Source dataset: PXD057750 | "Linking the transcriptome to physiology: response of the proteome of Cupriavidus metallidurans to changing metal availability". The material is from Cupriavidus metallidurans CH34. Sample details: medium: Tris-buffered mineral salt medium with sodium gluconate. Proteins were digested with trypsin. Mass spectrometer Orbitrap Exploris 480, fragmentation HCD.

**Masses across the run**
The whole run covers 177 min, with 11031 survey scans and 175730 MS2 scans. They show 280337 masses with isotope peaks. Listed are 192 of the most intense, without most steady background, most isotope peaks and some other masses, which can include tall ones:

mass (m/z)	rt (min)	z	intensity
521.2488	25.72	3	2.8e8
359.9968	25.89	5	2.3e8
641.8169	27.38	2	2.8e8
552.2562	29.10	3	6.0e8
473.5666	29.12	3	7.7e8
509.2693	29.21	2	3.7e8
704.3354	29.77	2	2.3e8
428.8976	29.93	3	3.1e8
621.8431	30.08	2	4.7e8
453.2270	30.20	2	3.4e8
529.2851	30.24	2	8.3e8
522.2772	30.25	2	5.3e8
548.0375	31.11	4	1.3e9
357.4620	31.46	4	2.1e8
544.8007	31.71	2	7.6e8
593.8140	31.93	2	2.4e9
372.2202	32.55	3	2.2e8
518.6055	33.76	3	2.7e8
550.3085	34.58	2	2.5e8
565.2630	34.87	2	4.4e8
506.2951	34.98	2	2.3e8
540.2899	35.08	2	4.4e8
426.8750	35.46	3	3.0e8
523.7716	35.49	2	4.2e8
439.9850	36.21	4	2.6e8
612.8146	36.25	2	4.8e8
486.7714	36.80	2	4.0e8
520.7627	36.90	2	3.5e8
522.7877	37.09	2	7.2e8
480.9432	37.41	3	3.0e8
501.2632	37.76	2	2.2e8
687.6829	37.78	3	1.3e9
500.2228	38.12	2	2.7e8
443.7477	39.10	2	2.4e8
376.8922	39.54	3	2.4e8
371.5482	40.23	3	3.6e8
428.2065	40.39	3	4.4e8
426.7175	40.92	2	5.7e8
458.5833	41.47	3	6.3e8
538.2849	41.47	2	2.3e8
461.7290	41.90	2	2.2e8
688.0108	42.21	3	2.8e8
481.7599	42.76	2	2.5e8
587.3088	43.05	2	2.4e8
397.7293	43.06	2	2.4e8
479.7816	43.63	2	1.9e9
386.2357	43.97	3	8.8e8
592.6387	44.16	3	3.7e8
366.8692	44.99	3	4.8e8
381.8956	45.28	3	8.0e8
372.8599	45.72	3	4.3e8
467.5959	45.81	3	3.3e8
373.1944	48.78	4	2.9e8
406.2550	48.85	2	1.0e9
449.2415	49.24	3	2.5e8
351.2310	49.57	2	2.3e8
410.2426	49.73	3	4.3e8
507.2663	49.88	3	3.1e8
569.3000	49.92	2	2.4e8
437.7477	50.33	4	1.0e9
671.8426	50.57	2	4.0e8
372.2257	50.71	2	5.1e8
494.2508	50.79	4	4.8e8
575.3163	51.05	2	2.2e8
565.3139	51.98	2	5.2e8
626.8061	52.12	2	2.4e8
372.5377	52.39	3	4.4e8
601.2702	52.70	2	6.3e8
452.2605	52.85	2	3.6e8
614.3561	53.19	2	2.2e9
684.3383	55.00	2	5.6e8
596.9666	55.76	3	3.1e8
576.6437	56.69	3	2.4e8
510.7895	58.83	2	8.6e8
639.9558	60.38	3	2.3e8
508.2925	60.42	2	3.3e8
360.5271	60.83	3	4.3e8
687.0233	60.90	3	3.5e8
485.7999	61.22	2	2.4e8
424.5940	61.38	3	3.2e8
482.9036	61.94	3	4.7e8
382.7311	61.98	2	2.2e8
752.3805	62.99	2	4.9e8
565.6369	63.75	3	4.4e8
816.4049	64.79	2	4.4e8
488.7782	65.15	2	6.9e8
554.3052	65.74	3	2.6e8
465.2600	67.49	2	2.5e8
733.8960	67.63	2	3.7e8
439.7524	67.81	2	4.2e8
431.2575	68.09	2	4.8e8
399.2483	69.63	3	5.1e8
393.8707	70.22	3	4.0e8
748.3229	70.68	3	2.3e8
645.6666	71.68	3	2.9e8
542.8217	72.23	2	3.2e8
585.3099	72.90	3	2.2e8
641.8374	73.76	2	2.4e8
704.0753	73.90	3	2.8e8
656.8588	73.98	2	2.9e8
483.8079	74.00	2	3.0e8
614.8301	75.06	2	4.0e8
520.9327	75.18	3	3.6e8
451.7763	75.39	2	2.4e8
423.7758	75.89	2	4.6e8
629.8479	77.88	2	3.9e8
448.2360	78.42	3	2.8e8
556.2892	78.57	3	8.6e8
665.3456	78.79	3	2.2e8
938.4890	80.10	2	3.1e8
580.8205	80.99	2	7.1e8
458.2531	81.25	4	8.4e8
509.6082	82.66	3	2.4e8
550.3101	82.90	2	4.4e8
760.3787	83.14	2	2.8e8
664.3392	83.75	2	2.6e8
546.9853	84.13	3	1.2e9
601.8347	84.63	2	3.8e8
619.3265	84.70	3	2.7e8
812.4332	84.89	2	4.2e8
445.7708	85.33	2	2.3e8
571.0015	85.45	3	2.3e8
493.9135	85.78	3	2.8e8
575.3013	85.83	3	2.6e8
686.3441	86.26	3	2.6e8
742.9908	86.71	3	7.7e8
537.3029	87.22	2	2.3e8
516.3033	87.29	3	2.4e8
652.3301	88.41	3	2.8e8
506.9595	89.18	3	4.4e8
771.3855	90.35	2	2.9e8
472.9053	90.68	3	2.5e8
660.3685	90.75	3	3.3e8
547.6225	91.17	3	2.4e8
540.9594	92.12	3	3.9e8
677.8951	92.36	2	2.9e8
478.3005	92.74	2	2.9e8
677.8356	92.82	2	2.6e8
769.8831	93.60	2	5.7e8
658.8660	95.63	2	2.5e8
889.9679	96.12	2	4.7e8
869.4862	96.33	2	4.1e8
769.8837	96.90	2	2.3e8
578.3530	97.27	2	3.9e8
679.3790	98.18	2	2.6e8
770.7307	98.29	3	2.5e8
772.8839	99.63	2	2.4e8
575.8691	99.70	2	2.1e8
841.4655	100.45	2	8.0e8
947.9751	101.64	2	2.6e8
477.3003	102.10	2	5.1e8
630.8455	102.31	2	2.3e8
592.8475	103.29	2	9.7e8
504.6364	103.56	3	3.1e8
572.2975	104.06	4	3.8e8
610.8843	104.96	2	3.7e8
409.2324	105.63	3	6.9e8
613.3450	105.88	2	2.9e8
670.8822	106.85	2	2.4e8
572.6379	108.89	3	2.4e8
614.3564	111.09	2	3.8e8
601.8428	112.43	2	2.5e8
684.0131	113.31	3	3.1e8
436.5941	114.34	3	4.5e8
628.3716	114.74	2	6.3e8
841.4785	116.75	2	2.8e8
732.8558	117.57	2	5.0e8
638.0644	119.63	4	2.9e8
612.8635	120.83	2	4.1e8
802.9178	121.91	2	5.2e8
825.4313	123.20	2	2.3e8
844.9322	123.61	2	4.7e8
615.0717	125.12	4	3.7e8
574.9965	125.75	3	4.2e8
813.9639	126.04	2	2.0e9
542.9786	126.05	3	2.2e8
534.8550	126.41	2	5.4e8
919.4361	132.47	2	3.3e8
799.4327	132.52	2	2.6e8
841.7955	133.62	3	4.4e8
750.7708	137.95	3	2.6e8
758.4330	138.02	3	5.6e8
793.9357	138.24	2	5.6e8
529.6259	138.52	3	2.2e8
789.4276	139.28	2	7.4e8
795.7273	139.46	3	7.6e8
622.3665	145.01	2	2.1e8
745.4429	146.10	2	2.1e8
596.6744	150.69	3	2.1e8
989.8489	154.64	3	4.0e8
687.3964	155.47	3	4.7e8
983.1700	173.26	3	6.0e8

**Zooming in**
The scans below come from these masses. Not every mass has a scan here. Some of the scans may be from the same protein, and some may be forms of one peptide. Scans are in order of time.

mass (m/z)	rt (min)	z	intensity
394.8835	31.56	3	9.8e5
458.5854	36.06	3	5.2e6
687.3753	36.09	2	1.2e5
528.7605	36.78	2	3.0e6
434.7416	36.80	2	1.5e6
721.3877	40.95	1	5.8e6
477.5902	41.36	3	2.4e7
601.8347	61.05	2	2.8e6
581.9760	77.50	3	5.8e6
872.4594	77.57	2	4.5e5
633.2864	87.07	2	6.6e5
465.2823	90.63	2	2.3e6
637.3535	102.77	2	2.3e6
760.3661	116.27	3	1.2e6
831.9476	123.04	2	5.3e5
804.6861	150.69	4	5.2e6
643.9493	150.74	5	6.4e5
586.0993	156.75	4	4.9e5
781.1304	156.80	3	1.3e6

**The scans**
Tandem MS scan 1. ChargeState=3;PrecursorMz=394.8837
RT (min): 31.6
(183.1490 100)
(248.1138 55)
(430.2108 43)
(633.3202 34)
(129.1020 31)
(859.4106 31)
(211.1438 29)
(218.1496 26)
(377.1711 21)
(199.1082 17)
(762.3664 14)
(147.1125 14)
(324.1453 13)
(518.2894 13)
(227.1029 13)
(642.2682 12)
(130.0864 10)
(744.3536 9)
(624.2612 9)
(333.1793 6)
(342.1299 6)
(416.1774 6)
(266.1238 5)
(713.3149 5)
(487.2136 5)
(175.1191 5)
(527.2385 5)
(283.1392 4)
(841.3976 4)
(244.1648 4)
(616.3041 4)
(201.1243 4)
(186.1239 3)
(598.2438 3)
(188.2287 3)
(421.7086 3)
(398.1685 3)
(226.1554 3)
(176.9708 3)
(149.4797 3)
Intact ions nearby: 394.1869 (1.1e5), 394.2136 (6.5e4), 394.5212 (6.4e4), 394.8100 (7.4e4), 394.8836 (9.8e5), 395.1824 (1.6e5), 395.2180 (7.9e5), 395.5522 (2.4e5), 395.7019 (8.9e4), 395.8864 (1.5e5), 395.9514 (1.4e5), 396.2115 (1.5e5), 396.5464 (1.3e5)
Peak labels:
mz,ion
129.10,y1-H2O
130.09,y1-NH3
147.11,y1
183.15,a2
186.12,internal-GK
199.11,internal-PE-CO
201.12,y2-NH3
211.14,b2
218.15,y2
227.10,internal-PE
333.18,y3
342.13,internal-PEN(+0.98)
416.18,internal-N(+0.98)GKD
430.21,y8++
518.29,y5
633.32,y6
642.27,internal-PEN(+0.98)GKD
744.35,y7-H2O
762.37,y7
841.40,y8-H2O
859.41,y8
Proposed peptides:
  IPIPEN(+0.98)GKDAK [near certain, 99%]

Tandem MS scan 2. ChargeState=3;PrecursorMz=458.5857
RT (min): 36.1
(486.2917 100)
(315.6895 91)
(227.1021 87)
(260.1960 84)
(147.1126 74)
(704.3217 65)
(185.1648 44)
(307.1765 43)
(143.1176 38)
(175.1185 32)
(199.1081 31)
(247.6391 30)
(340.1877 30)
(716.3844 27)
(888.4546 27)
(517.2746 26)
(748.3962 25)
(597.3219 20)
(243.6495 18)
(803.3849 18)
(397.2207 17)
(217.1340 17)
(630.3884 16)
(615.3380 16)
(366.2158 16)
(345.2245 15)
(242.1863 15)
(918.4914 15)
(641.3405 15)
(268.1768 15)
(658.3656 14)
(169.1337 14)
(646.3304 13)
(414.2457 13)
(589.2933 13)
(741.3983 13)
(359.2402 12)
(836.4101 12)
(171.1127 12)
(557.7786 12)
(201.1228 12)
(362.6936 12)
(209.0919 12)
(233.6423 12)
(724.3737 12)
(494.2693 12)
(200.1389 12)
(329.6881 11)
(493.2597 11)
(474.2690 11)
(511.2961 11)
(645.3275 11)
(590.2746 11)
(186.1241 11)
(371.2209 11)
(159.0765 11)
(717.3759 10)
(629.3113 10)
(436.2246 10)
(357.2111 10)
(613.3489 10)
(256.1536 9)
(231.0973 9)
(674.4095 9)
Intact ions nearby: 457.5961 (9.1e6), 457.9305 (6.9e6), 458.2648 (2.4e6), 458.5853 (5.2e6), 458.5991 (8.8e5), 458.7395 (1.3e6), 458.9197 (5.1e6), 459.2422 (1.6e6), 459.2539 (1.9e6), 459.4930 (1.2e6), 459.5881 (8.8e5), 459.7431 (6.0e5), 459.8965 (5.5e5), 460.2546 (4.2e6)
Peak labels:
mz,ion
147.11,y1
242.19,y2-H2O
243.65,y4++
247.64,b4-NH3++
256.15,b4++
260.20,y2
268.18,b2-NH3
329.69,b5++
340.19,internal-PEL
397.22,b3-NH3
414.25,b3
436.22,b7-NH3++
486.29,y4
493.26,b8++
494.27,b4-NH3
511.30,b4
557.78,b9++
597.32,y5-H2O
615.34,y5
641.34,b5-NH3
658.37,b5
716.38,y6
741.40,b6-H2O
888.45,b7
Proposed peptides:
  KREPFTEPELK [near certain, 99%]
Probable second peptide in the scan: LVDDDALR, 2+, precursor 458.74. Ions: y1 175.12, y3 359.24, y4 474.27, y5 589.29, y6 704.32, y7 803.38

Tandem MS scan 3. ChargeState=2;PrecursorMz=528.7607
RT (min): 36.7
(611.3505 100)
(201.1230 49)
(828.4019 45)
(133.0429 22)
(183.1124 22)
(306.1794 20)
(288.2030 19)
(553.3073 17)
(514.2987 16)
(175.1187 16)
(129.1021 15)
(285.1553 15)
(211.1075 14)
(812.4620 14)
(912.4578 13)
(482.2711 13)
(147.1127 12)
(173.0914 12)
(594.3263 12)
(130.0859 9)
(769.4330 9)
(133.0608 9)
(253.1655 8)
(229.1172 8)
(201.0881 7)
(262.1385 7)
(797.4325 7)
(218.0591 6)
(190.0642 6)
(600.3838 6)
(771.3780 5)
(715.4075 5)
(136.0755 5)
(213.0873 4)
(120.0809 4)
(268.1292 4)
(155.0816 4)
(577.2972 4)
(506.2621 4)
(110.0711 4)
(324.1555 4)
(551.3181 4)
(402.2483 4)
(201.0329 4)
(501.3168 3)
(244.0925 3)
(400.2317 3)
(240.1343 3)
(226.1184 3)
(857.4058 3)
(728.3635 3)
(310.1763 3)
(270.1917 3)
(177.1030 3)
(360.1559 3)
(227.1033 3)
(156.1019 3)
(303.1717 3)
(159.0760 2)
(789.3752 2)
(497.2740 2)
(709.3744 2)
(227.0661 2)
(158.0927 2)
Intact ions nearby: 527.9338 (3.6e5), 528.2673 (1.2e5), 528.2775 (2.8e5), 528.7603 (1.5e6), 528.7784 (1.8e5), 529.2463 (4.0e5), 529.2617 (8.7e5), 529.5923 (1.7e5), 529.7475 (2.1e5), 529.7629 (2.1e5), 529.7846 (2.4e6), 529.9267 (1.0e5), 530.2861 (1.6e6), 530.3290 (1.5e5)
Peak labels:
mz,ion
133.04,imm. C(cam)
158.09,y1-NH3
175.12,y1
190.06,internal-GC(+57.02)-CO
201.12,a2
211.11,b2-H2O
218.06,internal-GC(+57.02)
227.10,internal-PE
229.12,b2
268.13,b3-H2O
270.19,y2-H2O
288.20,y2
306.18,y5++
324.16,internal-PPE
497.27,y4-NH3
514.30,y4
594.33,y5-NH3
611.35,y5
771.38,y6
828.40,y7
Proposed peptides:
  EVGC(+57.02)PPEIR [near certain, 99%]

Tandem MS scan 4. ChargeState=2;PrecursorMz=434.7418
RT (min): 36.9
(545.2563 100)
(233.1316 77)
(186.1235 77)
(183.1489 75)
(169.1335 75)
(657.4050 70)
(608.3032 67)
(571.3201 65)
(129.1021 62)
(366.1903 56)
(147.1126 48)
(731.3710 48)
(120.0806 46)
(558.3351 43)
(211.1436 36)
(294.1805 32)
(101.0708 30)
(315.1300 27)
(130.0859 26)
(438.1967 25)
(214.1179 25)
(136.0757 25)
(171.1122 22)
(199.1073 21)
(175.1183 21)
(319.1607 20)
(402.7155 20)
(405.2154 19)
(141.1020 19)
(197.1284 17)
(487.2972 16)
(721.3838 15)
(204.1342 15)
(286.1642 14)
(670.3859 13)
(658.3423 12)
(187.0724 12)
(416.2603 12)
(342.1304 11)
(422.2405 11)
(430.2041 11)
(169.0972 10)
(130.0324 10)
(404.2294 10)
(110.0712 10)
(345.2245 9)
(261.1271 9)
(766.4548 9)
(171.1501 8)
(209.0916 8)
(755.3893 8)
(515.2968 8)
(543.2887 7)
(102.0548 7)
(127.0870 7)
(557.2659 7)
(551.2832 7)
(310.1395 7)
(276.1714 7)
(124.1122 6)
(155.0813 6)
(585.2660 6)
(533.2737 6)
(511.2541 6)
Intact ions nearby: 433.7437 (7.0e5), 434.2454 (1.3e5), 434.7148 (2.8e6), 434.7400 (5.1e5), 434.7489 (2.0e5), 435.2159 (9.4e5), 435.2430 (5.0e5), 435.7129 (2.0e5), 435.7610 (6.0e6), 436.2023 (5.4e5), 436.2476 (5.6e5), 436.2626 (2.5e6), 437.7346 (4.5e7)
Against scan 1, this peptide measures about 314.16 Da lighter. Shared peaks include that scan's b2 and y1. Shifted by that mass: scan 1's y5 to 204.13 (y2 here), y6 to 319.16 (y3 here), y8 to 545.26 (y5 here).
Peak labels:
mz,ion
102.05,imm. E
129.10,y1-H2O
130.09,y1-NH3
147.11,y1
183.15,a2
186.12,y2-H2O
204.13,y2
211.14,b2
319.16,y3
342.13,internal-PEN(+0.98)
545.26,y5
658.34,y6
755.39,y7
Proposed peptides:
  IPIPEN(+0.98)GK [near certain, 99%]

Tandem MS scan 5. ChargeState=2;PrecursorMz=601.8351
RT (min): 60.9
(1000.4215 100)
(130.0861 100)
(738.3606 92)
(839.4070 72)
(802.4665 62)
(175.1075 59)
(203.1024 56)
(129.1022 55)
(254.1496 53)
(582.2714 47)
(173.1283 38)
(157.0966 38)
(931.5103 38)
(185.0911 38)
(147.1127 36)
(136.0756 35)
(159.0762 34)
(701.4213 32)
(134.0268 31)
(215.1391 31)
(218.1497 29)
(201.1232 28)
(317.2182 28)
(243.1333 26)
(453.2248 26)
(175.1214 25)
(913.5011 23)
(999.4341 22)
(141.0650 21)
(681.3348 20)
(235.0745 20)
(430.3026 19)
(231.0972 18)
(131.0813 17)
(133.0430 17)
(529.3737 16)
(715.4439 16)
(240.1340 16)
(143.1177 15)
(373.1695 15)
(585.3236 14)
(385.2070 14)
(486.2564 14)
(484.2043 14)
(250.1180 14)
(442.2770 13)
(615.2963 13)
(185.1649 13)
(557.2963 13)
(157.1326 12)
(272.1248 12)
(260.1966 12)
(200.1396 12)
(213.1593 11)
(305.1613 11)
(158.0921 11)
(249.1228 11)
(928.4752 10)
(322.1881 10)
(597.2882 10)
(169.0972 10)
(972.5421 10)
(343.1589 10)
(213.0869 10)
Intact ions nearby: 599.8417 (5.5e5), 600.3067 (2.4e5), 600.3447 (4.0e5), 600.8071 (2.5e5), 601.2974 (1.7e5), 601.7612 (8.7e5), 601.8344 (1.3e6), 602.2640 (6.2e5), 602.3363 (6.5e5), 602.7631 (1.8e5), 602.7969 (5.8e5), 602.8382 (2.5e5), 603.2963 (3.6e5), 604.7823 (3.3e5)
Peak labels:
mz,ion
129.10,y1-H2O
130.09,y1-NH3
131.08,a2
141.07,b2-H2O
147.11,y1
159.08,b2
200.14,y2-H2O
201.12,y2-NH3
218.15,y2
254.15,b3-H2O
272.12,internal-GDV
317.22,y3
373.17,internal-TGDV
385.21,internal-GDVL
430.30,y4
529.37,y5
701.42,y7
802.47,y8
913.50,y9-H2O
931.51,y9
Proposed peptides:
  ASLETGDVLVAK [near certain, 99%]
Probable second peptide in the scan: TTC(+57.02)TGVEMFR, 2+, precursor 601.27. Ions: b2 203.10, y2 322.19, y3 453.22, y4 582.27, y5 681.33, y6 738.36, y7 839.41, y8 999.43

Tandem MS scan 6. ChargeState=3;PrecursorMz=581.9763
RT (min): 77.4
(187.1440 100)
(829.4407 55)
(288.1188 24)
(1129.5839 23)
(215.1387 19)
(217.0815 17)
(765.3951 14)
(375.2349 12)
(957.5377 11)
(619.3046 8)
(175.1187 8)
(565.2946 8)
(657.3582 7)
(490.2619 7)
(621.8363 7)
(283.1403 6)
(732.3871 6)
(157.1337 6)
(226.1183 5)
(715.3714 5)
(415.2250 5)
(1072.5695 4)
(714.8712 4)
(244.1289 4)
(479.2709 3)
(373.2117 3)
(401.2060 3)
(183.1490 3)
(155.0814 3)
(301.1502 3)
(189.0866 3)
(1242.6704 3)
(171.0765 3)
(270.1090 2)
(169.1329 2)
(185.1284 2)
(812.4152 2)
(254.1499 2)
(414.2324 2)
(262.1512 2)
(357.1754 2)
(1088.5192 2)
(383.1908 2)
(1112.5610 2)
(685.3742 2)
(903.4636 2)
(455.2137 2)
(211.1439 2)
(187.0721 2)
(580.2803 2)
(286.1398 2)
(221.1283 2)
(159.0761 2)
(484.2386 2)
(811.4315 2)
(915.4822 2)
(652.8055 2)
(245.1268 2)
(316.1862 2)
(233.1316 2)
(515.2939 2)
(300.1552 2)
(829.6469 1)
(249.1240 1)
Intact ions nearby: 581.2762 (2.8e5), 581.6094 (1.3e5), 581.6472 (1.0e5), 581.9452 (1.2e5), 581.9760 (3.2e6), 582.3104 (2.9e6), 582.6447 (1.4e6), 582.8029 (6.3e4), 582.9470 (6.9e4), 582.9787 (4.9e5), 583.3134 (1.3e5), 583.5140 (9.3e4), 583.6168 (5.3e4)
Peak labels:
mz,ion
157.13,internal-AI-CO
159.08,internal-DA-CO
175.12,y1
183.15,internal-PI-CO
185.13,internal-AI
187.07,internal-DA
187.14,a2
189.09,internal-TD-CO
211.14,internal-PI
215.14,b2
217.08,internal-TD
244.13,internal-DK
245.13,y2-NH3
262.15,y2
270.11,internal-TDA-H2O
286.14,internal-IGD
288.12,internal-TDA
300.16,internal-DAI
301.15,y5-H2O++
316.19,b3
357.18,internal-DAIG
375.23,y3
401.21,internal-LTDA
414.23,internal-IGDK
415.23,y7++
455.21,internal-PIED
479.27,y8++
484.24,b5-H2O
490.26,y4
565.29,y10++
619.30,y5
621.84,y11++
657.36,y12++
714.87,y13++
715.37,y13++ isotope
732.39,y6
765.40,y14++
811.43,y7-H2O
812.42,y7-NH3
829.44,y7
915.48,b9
957.54,y8
1072.57,y9
1112.56,y10-NH3
1129.58,y10
1242.67,y11
Proposed peptides:
  TLTDAIGDKPIEDLSR [near certain, 99%]

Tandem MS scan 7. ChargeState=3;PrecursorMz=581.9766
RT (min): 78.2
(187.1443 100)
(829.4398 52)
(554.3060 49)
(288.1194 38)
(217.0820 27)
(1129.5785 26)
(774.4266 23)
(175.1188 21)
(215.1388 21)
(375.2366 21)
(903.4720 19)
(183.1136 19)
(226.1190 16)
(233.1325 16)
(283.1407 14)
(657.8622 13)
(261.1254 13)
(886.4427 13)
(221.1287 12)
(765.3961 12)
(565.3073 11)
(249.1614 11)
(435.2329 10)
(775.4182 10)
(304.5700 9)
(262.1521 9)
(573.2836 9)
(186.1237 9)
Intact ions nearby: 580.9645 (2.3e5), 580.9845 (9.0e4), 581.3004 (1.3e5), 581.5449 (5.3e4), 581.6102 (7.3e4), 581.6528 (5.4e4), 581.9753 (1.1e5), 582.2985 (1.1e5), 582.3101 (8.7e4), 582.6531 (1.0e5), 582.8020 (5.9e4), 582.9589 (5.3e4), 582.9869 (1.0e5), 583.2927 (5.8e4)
Same precursor as scan 6. The peaks in common include scan 6's b2, y1, y2, y3, y7, y10, y10++ and y14++.
Peak labels:
mz,ion
175.12,y1
187.14,a2
215.14,b2
217.08,internal-TD
262.15,y2
288.12,internal-TDA
375.24,y3
554.31,b11-H2O++
565.31,y10++
765.40,y14++
829.44,y7
1129.58,y10
Proposed peptides:
  TLTDAIGDKPIEDLSR [very likely, 90%]

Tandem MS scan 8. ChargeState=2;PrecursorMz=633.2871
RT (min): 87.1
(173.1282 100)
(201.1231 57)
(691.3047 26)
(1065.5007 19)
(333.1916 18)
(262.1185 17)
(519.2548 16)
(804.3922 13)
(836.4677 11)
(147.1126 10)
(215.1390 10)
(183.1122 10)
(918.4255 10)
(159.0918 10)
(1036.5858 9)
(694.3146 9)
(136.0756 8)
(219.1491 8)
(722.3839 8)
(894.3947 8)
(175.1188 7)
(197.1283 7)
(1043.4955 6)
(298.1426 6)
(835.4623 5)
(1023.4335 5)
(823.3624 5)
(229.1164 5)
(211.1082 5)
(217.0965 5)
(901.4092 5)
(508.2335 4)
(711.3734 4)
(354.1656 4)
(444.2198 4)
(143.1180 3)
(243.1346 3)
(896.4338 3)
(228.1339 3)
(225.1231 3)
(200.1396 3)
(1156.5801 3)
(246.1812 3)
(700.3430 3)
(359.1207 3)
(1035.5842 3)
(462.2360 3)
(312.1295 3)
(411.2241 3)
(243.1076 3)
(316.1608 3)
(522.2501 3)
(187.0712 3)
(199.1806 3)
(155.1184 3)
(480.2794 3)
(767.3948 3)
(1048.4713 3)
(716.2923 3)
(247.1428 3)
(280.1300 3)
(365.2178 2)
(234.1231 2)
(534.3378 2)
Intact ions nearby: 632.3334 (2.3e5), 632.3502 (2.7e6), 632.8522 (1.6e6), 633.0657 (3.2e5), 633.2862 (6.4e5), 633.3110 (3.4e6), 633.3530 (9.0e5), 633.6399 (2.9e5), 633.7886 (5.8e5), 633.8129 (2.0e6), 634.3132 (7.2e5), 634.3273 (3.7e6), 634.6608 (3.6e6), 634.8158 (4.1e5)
Peak labels:
mz,ion
159.09,imm. W
175.12,y1
215.14,a2
225.12,b2-H2O
243.13,b2
354.17,b3-H2O
508.23,y4
694.31,y5
823.36,y6
894.39,y7
1023.43,y8
Proposed peptides:
  ELEAEWAMMR [very likely, 90%]
Probable second peptide in the scan: TVFNIGDGEWK, 2+, precursor 633.31. Ions: y1 147.11, b2 201.12, y2 333.19, b4 462.24, y4 519.25, y6 691.30, b8 804.39, y8 918.43, y9 1065.50

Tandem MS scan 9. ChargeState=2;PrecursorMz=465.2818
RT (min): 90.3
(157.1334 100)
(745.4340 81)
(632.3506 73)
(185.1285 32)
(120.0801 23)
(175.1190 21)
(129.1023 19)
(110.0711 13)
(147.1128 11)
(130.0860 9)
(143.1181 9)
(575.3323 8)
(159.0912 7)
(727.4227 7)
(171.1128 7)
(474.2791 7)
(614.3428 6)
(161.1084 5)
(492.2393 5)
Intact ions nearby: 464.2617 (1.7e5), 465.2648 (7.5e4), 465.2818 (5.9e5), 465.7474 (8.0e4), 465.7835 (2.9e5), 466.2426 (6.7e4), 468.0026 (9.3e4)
Peak labels:
mz,ion
143.12,internal-IG-CO
157.13,a2
159.09,imm. W
171.11,internal-IG
175.12,y1
185.13,b2
474.28,y3
575.33,y4
614.34,y5-H2O
632.35,y5
727.42,y6-H2O
745.43,y6
Proposed peptides:
  AIIGTWLR [very likely, 95%]

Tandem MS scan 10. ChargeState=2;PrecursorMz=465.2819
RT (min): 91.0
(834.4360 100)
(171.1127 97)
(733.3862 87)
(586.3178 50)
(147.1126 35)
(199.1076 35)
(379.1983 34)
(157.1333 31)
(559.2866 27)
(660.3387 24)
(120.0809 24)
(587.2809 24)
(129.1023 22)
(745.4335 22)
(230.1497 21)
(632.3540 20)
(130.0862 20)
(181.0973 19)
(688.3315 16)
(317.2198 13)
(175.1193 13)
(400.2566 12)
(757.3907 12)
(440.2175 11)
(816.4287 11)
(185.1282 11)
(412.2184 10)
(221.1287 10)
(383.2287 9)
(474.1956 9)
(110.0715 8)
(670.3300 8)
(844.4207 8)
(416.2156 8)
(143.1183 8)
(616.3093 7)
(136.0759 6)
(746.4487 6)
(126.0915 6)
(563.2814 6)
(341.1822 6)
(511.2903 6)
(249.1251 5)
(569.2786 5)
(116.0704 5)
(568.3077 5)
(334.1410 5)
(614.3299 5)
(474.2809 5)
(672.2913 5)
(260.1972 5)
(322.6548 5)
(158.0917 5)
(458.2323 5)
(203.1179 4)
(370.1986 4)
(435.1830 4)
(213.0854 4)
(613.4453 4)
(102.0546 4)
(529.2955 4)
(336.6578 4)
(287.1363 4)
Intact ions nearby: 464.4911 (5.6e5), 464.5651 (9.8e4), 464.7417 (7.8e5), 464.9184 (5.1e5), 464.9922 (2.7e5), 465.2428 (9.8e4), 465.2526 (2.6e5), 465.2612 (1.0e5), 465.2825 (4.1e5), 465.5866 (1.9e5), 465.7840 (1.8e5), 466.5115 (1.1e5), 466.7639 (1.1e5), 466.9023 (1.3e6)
Same precursor as scan 9. Recurring here: scan 9's b2, y1, y3, y5 and y6.
Peak labels:
mz,ion
157.13,a2
158.09,y1-NH3
175.12,y1
185.13,b2
474.28,y3
632.35,y5
745.43,y6
Proposed peptides:
  AIIGTWLR [toss-up, 55%]
  other [toss-up, 45%]

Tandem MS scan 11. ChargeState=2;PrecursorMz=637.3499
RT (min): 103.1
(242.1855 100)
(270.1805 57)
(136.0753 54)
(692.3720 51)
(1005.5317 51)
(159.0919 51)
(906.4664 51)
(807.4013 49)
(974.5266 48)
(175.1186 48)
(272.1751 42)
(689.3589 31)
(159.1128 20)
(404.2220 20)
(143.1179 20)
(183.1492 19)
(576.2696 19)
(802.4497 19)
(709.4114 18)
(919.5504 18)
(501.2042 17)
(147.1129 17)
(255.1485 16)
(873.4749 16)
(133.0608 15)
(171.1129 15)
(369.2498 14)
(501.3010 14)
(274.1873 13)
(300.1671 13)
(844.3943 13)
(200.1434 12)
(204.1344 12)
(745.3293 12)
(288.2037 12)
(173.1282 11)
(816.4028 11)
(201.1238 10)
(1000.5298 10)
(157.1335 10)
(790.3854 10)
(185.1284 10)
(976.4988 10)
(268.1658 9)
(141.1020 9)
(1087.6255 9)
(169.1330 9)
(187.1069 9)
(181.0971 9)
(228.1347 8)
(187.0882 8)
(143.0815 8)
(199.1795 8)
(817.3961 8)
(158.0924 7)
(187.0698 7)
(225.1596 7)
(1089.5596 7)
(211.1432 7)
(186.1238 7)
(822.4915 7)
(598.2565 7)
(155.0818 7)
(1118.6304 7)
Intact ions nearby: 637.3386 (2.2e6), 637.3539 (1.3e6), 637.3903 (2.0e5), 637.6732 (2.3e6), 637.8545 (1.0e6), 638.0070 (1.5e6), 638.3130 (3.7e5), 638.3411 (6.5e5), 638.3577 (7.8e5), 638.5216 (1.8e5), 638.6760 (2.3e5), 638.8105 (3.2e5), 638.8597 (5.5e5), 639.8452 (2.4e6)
Peak labels:
mz,ion
158.09,y1-NH3
159.09,imm. W
175.12,y1
272.18,a2
300.17,b2
404.22,y4
576.27,y6
689.36,y7
802.45,y8
873.47,y9
974.53,y10
1087.63,y11
Proposed peptides:
  WLTAILGDTGAR [near certain, 99%]
Probable second peptide in the scan: DRNDPFVFPLGAGHVIR, 3+, precursor 637.34. Ions: y2 288.20, b4 501.20, b5 598.26, y7 709.41, b6 745.33, y8 822.49, b7 844.39, y9 919.55

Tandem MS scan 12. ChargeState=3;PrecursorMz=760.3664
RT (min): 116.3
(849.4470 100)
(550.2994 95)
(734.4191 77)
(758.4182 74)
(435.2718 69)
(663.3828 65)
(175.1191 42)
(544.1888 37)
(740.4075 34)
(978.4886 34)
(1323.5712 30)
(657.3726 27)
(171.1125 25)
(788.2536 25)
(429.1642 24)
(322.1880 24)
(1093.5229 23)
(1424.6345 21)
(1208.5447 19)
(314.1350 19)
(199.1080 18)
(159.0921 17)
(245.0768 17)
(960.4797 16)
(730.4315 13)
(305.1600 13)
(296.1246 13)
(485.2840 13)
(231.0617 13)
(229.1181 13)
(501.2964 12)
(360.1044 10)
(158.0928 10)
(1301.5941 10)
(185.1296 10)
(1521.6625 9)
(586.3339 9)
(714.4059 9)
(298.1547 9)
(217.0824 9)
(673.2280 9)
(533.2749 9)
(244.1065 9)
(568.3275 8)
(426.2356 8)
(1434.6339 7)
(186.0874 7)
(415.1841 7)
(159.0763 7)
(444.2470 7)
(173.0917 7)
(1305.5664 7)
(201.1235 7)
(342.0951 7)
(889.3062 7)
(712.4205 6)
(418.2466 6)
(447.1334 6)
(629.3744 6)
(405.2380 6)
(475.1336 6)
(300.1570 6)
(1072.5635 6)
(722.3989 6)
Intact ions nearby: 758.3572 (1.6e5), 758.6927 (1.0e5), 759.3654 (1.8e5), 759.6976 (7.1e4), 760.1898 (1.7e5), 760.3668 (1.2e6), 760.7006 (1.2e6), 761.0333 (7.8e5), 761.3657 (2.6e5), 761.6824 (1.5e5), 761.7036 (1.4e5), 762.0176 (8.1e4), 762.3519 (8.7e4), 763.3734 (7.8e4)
Peak labels:
mz,ion
158.09,b2++
159.09,imm. W
171.11,internal-GL
173.09,internal-TA
175.12,y1
185.13,internal-AI
199.11,internal-TP
201.12,internal-ID-CO
217.08,internal-TD
229.12,internal-ID
231.06,internal-DD
244.11,internal-WG
245.08,internal-DE
296.12,internal-PTD-H2O
298.15,b2-NH3
300.16,internal-TPT
305.16,y2-NH3
314.14,internal-PTD
322.19,y2
342.10,internal-DDE-H2O
360.10,internal-DDE
415.18,internal-TPTD
418.25,y3-NH3
429.16,internal-PTDD
435.27,y3
447.13,internal-TDDD
475.13,internal-DDDE
485.28,b4
533.27,y4-NH3
544.19,internal-PTDDD
550.30,y4
568.33,b5-H2O
586.33,b5
629.37,a6
657.37,b6
663.38,y5
673.23,internal-PTDDDE
734.42,y6
740.41,b7-H2O
758.42,b7
849.45,y7
960.48,y8-H2O
978.49,y8
1093.52,y9
1208.54,y10
1301.59,b12
1305.57,y11-H2O
1323.57,y11
1521.66,y13
Proposed peptides:
  KWGLTATPTDDDEDAIDLFR [near certain, 99%]

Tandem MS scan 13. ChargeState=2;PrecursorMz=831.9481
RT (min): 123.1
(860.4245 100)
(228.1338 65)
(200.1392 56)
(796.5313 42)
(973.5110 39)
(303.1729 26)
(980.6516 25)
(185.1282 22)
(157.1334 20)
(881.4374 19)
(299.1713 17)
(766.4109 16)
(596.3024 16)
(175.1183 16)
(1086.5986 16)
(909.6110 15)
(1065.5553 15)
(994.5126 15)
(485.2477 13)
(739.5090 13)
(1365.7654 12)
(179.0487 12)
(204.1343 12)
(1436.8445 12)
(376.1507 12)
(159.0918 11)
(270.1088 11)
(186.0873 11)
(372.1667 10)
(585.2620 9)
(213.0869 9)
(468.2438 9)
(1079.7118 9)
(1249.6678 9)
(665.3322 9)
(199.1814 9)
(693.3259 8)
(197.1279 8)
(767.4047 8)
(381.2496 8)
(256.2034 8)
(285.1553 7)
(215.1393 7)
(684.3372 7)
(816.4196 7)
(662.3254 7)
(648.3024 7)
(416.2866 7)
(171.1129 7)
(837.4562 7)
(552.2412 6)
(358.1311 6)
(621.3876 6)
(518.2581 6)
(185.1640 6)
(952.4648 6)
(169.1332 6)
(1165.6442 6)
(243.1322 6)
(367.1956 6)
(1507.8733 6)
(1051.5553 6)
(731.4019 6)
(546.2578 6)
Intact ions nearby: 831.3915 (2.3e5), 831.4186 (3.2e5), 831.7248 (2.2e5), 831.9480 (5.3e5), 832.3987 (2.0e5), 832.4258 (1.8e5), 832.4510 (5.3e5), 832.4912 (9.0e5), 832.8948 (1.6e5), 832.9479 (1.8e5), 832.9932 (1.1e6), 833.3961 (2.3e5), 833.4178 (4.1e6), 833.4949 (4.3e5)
Peak labels:
mz,ion
157.13,a2
159.09,imm. W
185.13,b2
204.13,y2
367.20,y3
468.24,y4
596.30,y6
766.41,y8
881.44,y9
994.51,y10
1065.56,y11
Proposed peptides:
  LAIGGWAIDGIGATYGK [near certain, 99%]

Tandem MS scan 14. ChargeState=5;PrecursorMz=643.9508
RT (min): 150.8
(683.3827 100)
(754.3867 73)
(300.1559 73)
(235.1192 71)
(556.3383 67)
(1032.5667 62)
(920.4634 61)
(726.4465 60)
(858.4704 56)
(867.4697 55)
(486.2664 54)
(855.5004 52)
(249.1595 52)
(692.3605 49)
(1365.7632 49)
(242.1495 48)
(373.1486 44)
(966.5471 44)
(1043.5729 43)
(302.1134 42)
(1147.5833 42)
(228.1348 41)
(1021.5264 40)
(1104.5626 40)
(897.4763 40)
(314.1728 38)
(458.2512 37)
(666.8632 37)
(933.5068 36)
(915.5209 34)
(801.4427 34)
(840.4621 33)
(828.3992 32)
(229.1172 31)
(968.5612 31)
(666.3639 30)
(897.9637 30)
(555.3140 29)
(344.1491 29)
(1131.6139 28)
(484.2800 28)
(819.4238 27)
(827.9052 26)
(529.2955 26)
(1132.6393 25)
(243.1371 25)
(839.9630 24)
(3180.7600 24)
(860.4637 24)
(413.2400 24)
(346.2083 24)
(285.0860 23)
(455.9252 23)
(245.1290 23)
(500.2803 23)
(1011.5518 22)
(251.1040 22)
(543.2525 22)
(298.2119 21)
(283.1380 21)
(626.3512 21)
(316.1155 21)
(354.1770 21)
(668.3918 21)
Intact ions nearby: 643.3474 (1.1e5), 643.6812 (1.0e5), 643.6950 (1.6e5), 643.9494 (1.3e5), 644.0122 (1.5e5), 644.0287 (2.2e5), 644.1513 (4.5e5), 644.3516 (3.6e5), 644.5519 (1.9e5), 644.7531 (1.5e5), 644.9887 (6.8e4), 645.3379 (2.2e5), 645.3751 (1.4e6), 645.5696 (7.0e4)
Peak labels:
mz,ion
242.15,internal-IAG
298.21,internal-LAL
300.16,internal-ALD
314.17,b3
316.12,internal-DAE
413.24,internal-LALD
455.93,y11+++
458.25,y3
555.31,b6
626.35,y10-NH3++
668.39,b7
683.38,y11++
692.36,y5
839.96,y14++
840.46,y14++ isotope
897.48,y15++
933.51,y7
1032.57,y8
1365.76,y11
Proposed peptides:
  LAEIAGLALDDINLDAEIPHVVIQPHPWR [very likely, 90%]

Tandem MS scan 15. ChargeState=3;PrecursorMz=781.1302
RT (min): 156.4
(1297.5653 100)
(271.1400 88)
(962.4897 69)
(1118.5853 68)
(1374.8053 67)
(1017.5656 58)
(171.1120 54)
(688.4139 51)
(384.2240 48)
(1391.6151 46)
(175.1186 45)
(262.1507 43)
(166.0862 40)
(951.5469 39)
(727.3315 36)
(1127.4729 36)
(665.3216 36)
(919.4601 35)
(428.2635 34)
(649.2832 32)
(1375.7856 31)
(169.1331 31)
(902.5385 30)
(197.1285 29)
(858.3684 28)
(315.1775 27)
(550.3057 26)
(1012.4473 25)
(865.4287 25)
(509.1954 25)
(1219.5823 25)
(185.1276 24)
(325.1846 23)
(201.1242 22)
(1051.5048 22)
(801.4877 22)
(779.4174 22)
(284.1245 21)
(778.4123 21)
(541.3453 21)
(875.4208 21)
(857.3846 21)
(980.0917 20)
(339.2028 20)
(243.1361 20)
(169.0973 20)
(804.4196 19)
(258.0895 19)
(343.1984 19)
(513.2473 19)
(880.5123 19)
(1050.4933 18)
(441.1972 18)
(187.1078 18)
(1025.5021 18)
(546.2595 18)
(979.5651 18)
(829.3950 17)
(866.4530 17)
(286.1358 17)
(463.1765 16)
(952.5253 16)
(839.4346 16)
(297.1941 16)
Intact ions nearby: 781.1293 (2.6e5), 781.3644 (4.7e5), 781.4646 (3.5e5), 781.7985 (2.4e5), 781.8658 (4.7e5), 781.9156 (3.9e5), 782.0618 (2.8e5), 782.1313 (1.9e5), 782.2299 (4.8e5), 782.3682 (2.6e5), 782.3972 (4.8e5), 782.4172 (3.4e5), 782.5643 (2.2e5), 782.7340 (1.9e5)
Peak labels:
mz,ion
271.14,b3
384.22,b4
951.55,b19-NH3++
979.57,y18++
1374.81,y12
Proposed peptides:
  AAQIIAGTIKPVLSEALELYLK [toss-up, 60%]
  other [toss-up, 40%]

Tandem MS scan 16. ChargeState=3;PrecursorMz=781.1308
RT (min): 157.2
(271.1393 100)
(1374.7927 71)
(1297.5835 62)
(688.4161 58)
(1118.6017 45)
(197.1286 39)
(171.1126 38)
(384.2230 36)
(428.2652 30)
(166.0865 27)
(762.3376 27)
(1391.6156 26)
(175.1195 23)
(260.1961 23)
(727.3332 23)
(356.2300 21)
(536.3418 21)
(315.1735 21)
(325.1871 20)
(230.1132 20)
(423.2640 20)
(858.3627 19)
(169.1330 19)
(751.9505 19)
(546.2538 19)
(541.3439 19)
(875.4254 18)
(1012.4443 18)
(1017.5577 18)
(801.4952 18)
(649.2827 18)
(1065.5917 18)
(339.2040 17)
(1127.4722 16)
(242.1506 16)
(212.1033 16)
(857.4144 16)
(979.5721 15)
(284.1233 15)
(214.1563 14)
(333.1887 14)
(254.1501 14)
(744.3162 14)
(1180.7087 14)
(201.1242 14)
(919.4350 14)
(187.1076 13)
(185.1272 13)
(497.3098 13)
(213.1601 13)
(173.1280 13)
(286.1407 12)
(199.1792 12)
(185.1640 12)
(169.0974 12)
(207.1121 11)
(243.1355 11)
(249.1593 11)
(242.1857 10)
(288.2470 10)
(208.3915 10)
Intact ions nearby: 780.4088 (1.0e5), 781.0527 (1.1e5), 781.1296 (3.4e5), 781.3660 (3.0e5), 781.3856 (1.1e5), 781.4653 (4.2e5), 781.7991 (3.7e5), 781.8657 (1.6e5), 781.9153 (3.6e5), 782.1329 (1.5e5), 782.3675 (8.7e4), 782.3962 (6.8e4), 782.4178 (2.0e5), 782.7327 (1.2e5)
Peak labels:
mz,ion
212.10,internal-AGT-H2O
230.11,internal-AGT
242.15,internal-IAG
242.19,y2-H2O
260.20,y2
271.14,b3
356.23,a4
384.22,b4
423.26,y3
497.31,b5
536.34,y4
751.95,y13++
979.57,y18++
1065.59,y9
1374.79,y12
Proposed peptides:
  AAQIIAGTIKPVLSEALELYLK [very likely, 90%]

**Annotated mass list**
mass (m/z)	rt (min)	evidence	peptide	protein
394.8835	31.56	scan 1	IPIPEN(+0.98)GKDAK	int
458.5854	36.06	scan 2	KREPFTEPELK	int
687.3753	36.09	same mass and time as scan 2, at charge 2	KREPFTEPELK	int
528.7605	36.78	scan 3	EVGC(+57.02)PPEIR	int
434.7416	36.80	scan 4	IPIPEN(+0.98)GK	int
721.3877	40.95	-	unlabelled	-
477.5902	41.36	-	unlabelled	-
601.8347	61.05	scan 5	ASLETGDVLVAK	int
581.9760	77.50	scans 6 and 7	TLTDAIGDKPIEDLSR	int
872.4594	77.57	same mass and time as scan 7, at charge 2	TLTDAIGDKPIEDLSR	int
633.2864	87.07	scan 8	ELEAEWAMMR	int
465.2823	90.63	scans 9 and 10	AIIGTWLR	int
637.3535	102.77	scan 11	WLTAILGDTGAR	int
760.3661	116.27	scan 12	KWGLTATPTDDDEDAIDLFR	int
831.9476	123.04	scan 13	LAIGGWAIDGIGATYGK	int
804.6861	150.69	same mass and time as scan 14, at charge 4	LAEIAGLALDDINLDAEIPHVVIQPHPWR	int
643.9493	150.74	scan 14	LAEIAGLALDDINLDAEIPHVVIQPHPWR	int
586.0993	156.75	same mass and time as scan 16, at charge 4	AAQIIAGTIKPVLSEALELYLK	int
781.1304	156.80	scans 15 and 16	AAQIIAGTIKPVLSEALELYLK	int

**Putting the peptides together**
- Scans 1, 2, 3, 4, 5, 6, 7, 8, 9, 11, 12, 13, 14 and 16: 13 peptides of Tyrosine-based site-specific recombinase (int, Q1LK88). These scans cover residues 43-54, 63-72, 92-111, 145-166, 186-201, 230-237, 250-271, 286-326 and 417-442 of its 458 residues. Scans 10 and 15 may belong here too.